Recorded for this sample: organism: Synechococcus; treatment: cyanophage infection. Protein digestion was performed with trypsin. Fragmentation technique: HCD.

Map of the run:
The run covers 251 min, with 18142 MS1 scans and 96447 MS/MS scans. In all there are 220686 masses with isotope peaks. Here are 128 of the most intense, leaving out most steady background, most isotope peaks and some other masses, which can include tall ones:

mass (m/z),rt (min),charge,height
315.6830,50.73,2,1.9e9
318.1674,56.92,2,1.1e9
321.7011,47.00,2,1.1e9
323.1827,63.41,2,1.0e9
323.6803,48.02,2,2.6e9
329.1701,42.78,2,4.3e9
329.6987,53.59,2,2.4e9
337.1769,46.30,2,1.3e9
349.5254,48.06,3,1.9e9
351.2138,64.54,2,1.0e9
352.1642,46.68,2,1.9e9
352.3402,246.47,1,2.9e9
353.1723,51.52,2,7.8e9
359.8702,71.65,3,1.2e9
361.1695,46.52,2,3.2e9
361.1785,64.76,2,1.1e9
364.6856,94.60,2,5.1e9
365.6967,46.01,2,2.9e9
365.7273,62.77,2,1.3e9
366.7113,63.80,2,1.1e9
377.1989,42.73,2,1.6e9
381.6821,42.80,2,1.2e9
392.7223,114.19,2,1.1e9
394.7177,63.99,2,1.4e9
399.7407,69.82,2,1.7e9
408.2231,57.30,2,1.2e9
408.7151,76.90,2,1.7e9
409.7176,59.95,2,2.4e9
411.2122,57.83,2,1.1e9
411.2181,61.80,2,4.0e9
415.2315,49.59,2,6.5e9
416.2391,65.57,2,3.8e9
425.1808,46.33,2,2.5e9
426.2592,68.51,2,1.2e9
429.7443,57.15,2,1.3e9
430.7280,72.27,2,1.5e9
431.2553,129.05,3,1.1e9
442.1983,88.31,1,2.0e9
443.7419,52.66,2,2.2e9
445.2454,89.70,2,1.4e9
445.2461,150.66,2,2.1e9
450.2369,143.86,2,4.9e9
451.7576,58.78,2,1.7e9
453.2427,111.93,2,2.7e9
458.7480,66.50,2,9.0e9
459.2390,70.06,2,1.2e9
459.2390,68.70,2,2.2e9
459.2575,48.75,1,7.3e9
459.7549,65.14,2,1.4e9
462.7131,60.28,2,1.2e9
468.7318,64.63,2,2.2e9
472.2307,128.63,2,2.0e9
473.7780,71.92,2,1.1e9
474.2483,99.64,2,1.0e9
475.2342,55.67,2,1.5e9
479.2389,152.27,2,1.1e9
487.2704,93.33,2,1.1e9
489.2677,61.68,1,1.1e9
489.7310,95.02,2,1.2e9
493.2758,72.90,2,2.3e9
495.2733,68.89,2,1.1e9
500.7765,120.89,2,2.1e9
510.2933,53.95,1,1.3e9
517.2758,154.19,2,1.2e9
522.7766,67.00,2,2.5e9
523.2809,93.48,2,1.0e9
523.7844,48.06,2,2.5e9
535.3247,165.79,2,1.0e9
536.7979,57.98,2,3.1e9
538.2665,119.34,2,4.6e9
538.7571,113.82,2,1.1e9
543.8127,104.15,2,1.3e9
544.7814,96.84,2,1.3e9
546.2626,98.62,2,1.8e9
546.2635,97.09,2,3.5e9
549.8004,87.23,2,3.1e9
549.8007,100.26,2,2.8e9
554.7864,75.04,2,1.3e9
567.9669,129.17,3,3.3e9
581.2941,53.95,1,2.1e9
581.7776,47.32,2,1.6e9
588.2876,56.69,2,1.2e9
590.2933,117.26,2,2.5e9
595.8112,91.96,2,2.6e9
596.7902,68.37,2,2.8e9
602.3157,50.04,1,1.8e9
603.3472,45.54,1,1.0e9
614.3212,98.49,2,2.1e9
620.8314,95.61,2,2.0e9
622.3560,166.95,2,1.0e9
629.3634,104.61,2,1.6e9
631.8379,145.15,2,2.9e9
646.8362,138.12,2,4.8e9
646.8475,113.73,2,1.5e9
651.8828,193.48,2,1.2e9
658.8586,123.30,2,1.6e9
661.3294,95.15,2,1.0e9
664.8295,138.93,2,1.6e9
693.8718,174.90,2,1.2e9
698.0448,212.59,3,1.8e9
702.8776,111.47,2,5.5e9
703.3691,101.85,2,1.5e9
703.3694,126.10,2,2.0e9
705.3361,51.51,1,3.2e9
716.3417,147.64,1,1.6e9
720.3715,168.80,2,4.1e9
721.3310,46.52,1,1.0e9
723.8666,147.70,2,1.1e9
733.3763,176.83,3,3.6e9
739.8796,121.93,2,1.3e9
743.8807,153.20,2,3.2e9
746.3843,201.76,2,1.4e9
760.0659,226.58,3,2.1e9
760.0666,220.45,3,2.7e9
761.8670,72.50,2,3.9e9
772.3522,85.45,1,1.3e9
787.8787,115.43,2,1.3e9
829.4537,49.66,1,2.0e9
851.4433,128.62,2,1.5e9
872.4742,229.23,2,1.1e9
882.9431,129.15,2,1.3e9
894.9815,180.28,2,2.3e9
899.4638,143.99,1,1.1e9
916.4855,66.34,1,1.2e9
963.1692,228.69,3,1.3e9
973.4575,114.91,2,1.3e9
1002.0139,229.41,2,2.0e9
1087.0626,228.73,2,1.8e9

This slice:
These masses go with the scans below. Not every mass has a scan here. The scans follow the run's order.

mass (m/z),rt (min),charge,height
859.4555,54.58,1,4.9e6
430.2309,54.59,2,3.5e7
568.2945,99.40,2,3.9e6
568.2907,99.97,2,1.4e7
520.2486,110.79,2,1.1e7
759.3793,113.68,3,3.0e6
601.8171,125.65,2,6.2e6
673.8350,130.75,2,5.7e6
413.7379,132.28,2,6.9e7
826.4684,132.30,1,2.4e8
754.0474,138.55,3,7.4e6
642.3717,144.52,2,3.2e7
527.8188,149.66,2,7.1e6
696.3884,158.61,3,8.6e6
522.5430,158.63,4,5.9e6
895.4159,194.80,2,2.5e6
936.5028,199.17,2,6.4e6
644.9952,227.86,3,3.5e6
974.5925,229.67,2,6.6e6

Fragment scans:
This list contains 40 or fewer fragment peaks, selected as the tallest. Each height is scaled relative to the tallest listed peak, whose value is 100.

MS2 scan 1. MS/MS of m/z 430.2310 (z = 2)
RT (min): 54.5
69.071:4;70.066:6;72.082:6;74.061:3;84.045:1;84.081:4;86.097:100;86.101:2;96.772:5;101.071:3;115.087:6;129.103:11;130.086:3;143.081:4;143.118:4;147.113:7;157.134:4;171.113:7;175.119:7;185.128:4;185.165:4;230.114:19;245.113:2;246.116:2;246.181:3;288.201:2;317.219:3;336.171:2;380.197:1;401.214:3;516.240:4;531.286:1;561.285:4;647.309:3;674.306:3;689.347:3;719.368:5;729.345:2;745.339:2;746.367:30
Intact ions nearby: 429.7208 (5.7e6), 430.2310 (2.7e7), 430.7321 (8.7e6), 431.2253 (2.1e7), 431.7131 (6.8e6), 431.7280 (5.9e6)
Annotated peaks: 86.097 is imm(L/I) | 746.367 is y7 | 129.103 is y1-H2O | 147.113 is y1 | 171.113 is b2 | 72.082 is imm(V) | 84.081 is imm(K-NH3) | 561.285 is y5 | 143.118 is a2 | 246.181 is y2 | 130.086 is y1-NH3 | 689.347 is y6 | 101.071 is imm(Q) | 317.219 is y3 | 336.171 is y6-H2O 2+ | 729.345 is y7-NH3 | 84.045 is imm(E-H2O)
Proposed sequence: IGQDEAVK
Posterior probability: 0.99

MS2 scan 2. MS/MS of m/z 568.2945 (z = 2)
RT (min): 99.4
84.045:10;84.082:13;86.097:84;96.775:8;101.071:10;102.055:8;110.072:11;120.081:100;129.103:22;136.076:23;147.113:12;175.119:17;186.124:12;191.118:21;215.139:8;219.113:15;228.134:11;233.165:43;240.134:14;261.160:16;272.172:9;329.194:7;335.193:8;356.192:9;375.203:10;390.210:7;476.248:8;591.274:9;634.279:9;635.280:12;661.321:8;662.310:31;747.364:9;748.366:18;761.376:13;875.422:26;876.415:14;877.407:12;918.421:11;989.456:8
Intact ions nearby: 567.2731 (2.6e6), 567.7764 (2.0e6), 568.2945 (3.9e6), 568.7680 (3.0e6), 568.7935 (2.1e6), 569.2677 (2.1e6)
Annotated peaks: 120.081 is imm(F) | 86.097 is imm(L/I) | 233.165 is a2 | 662.310 is y7 | 875.422 is y9 | 129.103 is y1-H2O | 261.160 is b2 | 761.376 is y8 | 84.082 is imm(K-NH3) | 147.113 is y1 | 228.134 is int LN | 918.421 is b9 | 375.203 is b3 | 591.274 is y6 | 476.248 is y5
Proposed sequence: FLNVADNSGAK
Posterior probability: 0.99

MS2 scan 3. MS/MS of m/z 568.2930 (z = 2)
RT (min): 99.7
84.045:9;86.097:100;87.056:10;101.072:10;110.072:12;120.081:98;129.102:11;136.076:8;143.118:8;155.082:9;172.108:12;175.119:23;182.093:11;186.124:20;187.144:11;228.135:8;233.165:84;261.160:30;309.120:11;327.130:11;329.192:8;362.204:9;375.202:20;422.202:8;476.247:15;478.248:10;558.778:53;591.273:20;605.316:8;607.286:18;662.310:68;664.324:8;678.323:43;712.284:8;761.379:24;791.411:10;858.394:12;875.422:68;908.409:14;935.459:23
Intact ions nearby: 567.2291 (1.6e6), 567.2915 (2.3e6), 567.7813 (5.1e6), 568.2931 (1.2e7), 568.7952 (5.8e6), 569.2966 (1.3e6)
The same precursor as scan 2 and at about the same time. Shared peaks include scan 2's b2, b3, y5, y6, y7, y8 and y9.
Annotated peaks: 86.097 is imm(L/I) | 120.081 is imm(F) | 233.165 is a2 | 875.422 is y9 | 662.310 is y7 | 261.160 is b2 | 761.379 is y8 | 591.273 is y6 | 375.202 is b3 | 476.247 is y5 | 858.394 is y9-NH3 | 129.102 is y1-H2O | 87.056 is imm(N) | 362.204 is y4 | 228.135 is int LN
Proposed sequence: FLNVADNSGAK
Posterior probability: 0.99

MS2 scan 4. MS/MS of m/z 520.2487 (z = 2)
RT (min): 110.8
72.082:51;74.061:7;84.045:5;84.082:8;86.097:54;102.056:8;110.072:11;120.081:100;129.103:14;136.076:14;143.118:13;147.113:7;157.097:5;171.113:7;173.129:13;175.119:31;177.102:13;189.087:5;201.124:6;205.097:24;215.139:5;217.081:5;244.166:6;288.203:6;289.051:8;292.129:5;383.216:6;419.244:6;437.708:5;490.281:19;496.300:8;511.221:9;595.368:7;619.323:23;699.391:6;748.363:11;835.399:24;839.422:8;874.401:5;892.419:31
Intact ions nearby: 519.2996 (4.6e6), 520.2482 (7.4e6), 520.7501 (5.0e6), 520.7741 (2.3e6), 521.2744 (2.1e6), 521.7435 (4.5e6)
Annotated peaks: 120.081 is imm(F) | 86.097 is imm(L/I) | 892.419 is y8 | 175.119 is y1 | 835.399 is y7 | 205.097 is b2 | 619.323 is y5 | 490.281 is y4 | 177.102 is a2 | 748.363 is y6 | 102.056 is imm(E) | 288.203 is y2 | 419.244 is y3 | 217.081 is int SE | 292.129 is b3 | 84.045 is imm(E-H2O) | 437.708 is y8-H2O 2+ | 874.401 is y8-H2O | 189.087 is int SE-CO
Proposed sequence: FGSEEAMIR
Posterior probability: 0.99

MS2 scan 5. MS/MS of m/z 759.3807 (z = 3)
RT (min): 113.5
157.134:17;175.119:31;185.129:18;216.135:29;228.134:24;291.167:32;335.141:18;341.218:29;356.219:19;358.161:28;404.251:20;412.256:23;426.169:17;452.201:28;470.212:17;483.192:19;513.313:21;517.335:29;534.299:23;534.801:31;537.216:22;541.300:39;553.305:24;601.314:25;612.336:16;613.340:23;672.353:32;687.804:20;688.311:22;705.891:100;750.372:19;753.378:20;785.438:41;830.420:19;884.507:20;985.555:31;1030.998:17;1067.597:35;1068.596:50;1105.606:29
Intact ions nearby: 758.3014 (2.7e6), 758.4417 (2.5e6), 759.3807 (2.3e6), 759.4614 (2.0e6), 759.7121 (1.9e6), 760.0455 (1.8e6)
Annotated peaks: 785.438 is y7 | 672.353 is y6 | 985.555 is y9 | 216.135 is b2 | 601.314 is y5 | 688.311 is b15-NH3 2+ | 753.378 is p-H2O 3+ | 687.804 is b15-H2O 2+ | 884.507 is y8 | 830.420 is y17 2+ | 1030.998 is y21 2+
Proposed sequence: SKTNDAAGDGTTTATVLAHAM[Oxidation]VK
Posterior probability: 0.85

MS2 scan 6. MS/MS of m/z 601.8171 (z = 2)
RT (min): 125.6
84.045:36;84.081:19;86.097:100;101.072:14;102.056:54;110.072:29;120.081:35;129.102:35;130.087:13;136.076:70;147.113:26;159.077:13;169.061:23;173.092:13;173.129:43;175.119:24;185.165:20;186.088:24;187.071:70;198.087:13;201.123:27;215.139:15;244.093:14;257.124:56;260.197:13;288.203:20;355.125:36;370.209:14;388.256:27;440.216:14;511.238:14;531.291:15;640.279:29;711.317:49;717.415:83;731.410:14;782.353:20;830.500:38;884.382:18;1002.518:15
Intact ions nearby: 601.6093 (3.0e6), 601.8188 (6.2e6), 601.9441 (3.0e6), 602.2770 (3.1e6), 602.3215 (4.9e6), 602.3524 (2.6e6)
Annotated peaks: no assignments
Proposed sequence: unassigned

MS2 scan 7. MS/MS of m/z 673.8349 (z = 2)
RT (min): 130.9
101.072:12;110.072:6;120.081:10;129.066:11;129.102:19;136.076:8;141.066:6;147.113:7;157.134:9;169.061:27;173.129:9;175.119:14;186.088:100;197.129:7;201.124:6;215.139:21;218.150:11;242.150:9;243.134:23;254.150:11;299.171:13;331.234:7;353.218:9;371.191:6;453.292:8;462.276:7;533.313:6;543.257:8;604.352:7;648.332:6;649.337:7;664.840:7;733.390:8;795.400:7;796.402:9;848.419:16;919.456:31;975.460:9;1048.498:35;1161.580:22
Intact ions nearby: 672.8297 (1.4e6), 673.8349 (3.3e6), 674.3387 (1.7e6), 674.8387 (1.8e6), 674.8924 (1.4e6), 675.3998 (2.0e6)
Annotated peaks: 186.088 is b2 | 1048.498 is y10 | 919.456 is y9 | 169.061 is b2-NH3 | 243.134 is int IE | 1161.580 is y11 | 215.139 is int IE-CO | 129.102 is y1-H2O | 848.419 is y8 | 299.171 is b3 | 101.072 is imm(Q) | 218.150 is y2 | 242.150 is int QI | 733.390 is y7 | 147.113 is y1 | 462.276 is y4 | 604.352 is y6 | 331.234 is y3 | 533.313 is y5 | 201.124 is y2-NH3 | 371.191 is int QIE
Proposed sequence: GQIEADEAAMIAK
Posterior probability: 0.99

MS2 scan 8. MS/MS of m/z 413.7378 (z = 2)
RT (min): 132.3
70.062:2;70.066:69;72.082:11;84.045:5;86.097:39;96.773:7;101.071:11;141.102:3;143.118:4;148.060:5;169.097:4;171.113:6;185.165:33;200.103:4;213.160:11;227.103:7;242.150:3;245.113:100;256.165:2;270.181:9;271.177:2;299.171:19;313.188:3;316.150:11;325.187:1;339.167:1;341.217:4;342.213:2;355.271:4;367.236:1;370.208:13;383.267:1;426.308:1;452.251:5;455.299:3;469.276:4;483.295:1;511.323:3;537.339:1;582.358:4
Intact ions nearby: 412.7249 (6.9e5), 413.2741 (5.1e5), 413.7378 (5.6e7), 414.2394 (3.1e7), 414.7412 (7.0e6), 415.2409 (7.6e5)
Annotated peaks: 245.113 is y2 | 70.066 is imm(P) | 86.097 is imm(L/I) | 185.165 is int LV-CO | 213.160 is int LV | 101.071 is imm(Q) | 72.082 is imm(V) | 316.150 is y3 | 270.181 is int LVG | 227.103 is y2-H2O | 84.045 is imm(E-H2O) | 148.060 is y1 | 582.358 is b6 | 169.097 is int AP | 341.217 is int QLV | 141.102 is int AP-CO | 511.323 is b5 | 242.150 is b2 | 325.187 is int VGAP
Proposed sequence: LQLVGAPE
Posterior probability: 0.90

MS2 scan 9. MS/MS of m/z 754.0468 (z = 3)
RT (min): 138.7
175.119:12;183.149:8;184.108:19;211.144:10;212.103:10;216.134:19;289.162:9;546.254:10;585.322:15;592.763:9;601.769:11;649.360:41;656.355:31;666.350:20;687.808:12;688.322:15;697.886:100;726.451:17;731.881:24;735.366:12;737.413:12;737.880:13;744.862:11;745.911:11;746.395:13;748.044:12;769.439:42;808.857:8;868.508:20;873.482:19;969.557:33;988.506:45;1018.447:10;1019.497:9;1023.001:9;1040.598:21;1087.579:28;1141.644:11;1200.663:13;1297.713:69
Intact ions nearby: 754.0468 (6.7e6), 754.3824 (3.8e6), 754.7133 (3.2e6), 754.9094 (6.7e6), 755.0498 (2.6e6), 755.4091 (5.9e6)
Compared with scan 5, this peptide measures about 16.00 Da lighter. The peaks in common include scan 5's b2. Moved by the same mass: that scan's y5 to 585.322, y6 to 656.355, y7 to 769.439, y8 to 868.508, y9 to 969.557.
Annotated peaks: 769.439 is y7 | 969.557 is y9 | 656.355 is y6 | 1040.598 is y10 | 868.508 is y8 | 216.134 is b2 | 585.322 is y5 | 688.322 is b7 | 748.044 is p-H2O 3+ | 687.808 is b15-H2O 2+ | 1141.644 is y11 | 601.769 is b13-H2O 2+ | 1018.447 is b11 | 546.254 is b5 | 1023.001 is y21 2+
Proposed sequence: SKTNDAAGDGTTTATVLAHAMVK
Posterior probability: 0.99

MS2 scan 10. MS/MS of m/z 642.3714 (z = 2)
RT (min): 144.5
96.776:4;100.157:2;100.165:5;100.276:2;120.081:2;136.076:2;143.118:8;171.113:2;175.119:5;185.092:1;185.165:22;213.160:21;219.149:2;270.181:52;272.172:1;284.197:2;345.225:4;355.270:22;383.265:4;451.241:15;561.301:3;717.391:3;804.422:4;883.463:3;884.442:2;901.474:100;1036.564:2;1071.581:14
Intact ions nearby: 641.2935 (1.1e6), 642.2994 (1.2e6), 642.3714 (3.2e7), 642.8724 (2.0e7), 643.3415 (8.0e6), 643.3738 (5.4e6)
Annotated peaks: 901.474 is y9 | 270.181 is b3 | 355.270 is a4 | 185.165 is a2 | 213.160 is b2 | 451.241 is y9 2+ | 1071.581 is y11 | 143.118 is int IG-CO | 175.119 is y1 | 383.265 is b4 | 804.422 is y8 | 717.391 is y7 | 561.301 is y5 | 883.463 is y9-H2O | 284.197 is int IGI | 884.442 is y9-NH3 | 171.113 is int IG | 185.092 is int PS
Proposed sequence: VIGIPSGVTGVER
Posterior probability: 0.99

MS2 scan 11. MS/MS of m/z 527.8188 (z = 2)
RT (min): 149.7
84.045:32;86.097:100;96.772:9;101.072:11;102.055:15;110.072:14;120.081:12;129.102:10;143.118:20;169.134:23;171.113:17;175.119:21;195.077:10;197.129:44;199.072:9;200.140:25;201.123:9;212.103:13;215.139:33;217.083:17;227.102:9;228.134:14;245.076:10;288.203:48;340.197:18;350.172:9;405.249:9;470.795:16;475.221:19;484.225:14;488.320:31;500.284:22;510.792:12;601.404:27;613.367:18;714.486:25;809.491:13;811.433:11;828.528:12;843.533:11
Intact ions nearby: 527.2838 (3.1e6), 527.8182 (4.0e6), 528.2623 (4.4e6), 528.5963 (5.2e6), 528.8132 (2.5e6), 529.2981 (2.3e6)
Annotated peaks: 86.097 is imm(L/I) | 84.045 is imm(E-H2O) | 488.320 is y4 | 601.404 is y5 | 714.486 is y6 | 175.119 is y1 | 470.795 is y8 2+ | 102.055 is imm(E) | 212.103 is b2 | 843.533 is y7 | 195.077 is b2-NH3
Proposed sequence: NPELILTVR
Posterior probability: 0.90
Not ruled out: NPELIITVR, probability 0.10

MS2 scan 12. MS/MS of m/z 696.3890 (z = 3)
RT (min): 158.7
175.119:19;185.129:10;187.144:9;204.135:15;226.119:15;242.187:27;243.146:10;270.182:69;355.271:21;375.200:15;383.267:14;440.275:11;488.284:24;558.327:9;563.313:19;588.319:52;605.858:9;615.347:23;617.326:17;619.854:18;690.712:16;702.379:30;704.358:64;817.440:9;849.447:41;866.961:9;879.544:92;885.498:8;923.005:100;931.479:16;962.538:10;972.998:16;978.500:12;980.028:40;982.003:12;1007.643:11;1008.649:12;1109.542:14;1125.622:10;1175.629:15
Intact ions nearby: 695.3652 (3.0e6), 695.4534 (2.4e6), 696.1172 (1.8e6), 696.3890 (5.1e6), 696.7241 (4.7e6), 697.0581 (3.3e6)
Annotated peaks: 923.005 is y18 2+ | 849.447 is y9 | 980.028 is y19 2+ | 702.379 is y8 | 615.347 is y7 | 563.313 is b10 2+ | 619.854 is b11 2+ | 690.712 is p-NH3 3+ | 204.135 is y2 | 226.119 is b2-NH3 | 962.538 is y10 | 1125.622 is b10 | 243.146 is b2 | 558.327 is y6
Proposed sequence: KNPNRPIASFIFSGPTGVGK
Posterior probability: 0.90

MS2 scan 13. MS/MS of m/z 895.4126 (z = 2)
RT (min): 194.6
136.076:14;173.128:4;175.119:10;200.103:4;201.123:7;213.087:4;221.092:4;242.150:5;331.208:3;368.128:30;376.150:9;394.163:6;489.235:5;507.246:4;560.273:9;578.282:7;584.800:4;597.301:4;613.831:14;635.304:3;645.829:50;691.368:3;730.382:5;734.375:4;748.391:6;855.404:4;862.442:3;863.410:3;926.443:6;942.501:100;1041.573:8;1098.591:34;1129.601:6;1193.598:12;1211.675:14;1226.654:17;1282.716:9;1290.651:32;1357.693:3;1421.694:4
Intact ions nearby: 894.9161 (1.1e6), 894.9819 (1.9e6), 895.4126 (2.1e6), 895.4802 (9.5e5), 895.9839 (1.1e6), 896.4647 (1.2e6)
Annotated peaks: 645.829 is y12 2+ | 1290.651 is y12 | 368.128 is b3 | 136.076 is imm(Y) | 1193.598 is y11 | 175.119 is y1 | 926.443 is y8 | 597.301 is y11 2+ | 221.092 is b2 | 1421.694 is y13
Proposed sequence: GYM[Oxidation]MPPGLSFVAMSER as its M+1 isotope
Posterior probability: 0.90

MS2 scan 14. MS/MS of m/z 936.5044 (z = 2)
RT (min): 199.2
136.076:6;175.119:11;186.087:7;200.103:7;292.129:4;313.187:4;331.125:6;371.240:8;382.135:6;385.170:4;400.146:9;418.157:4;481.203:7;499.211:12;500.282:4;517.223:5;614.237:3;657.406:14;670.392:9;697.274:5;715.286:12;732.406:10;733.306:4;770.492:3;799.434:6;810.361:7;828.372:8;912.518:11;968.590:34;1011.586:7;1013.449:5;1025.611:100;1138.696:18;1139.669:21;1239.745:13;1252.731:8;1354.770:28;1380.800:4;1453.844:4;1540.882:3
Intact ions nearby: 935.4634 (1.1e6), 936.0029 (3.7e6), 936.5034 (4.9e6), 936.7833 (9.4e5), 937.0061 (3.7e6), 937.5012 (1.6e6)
Annotated peaks: 175.119 is y1 | 912.518 is y8 | 670.392 is y6 | 371.240 is y3 | 1252.731 is y11 | 1011.586 is y9 | 136.076 is imm(Y) | 799.434 is y7 | 292.129 is b3 | 1380.800 is y12 | 500.282 is y4
Proposed sequence: AYGAEQIQVLEGLEPVR
Posterior probability: 0.99

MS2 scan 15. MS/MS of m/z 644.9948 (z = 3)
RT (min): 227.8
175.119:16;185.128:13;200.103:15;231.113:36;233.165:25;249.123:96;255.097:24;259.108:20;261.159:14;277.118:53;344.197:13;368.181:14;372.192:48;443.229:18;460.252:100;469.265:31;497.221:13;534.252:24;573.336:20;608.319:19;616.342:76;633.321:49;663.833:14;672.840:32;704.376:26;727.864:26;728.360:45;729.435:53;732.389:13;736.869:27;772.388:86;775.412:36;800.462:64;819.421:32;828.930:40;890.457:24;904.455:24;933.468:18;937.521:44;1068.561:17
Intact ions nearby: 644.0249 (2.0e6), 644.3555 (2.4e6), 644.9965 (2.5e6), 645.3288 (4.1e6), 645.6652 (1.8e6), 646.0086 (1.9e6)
Annotated peaks: 460.252 is y4 | 249.123 is a2 | 772.388 is y14 2+ | 616.342 is y6 | 800.462 is y8 | 277.118 is b2 | 372.192 is b3-H2O | 728.360 is b13-H2O 2+ | 937.521 is y9 | 828.930 is y15 2+ | 672.840 is y12 2+ | 469.265 is y9 2+ | 736.869 is y13 2+ | 727.864 is y13-H2O 2+ | 233.165 is int FL-CO | 259.108 is b2-H2O | 608.319 is y11 2+ | 443.229 is b4-H2O | 1068.561 is y10 | 175.119 is y1 | 200.103 is int AQ | 663.833 is y12-H2O 2+ | 261.159 is int FL | 185.128 is int LA
Proposed sequence: EFLAQEFMHALGVPTSR
Posterior probability: 0.99

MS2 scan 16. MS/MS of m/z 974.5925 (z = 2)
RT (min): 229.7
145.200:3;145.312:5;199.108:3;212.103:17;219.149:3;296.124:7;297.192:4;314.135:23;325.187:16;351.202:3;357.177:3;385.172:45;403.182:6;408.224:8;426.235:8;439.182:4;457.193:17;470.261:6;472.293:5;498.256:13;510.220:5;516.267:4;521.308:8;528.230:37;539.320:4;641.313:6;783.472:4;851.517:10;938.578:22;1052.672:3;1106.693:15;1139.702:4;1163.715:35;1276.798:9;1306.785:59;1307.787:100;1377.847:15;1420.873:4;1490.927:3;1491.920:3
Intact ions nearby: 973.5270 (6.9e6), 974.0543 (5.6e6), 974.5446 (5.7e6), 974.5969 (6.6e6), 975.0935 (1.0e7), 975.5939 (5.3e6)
Annotated peaks: 1163.715 is y11 | 1106.693 is y10 | 1377.847 is y13 | 851.517 is y16 2+ | 1276.798 is y12 | 783.472 is y7 | 1491.920 is y14 13C | 1490.927 is y14 | 219.149 is a2
Proposed sequence: FVPNITIGPLIVEALRPV
Posterior probability: 0.90

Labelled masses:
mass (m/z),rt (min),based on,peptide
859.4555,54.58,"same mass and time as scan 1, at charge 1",IGQDEAVK
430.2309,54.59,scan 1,IGQDEAVK
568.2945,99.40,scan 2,FLNVADNSGAK
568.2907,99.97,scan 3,FLNVADNSGAK
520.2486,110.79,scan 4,FGSEEAMIR
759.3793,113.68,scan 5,SKTNDAAGDGTTTATVLAHAM[Oxidation]VK
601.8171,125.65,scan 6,unlabelled
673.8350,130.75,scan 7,GQIEADEAAMIAK
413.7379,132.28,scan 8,LQLVGAPE
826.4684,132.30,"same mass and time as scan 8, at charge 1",LQLVGAPE
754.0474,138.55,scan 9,SKTNDAAGDGTTTATVLAHAMVK
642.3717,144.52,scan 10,VIGIPSGVTGVER
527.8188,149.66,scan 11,NPELILTVR
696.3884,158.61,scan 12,KNPNRPIASFIFSGPTGVGK
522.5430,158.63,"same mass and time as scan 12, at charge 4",KNPNRPIASFIFSGPTGVGK
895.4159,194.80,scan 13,GYM[Oxidation]MPPGLSFVAMSER as its M+1 isotope
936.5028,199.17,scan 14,AYGAEQIQVLEGLEPVR
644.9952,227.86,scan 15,EFLAQEFMHALGVPTSR
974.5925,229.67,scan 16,FVPNITIGPLIVEALRPV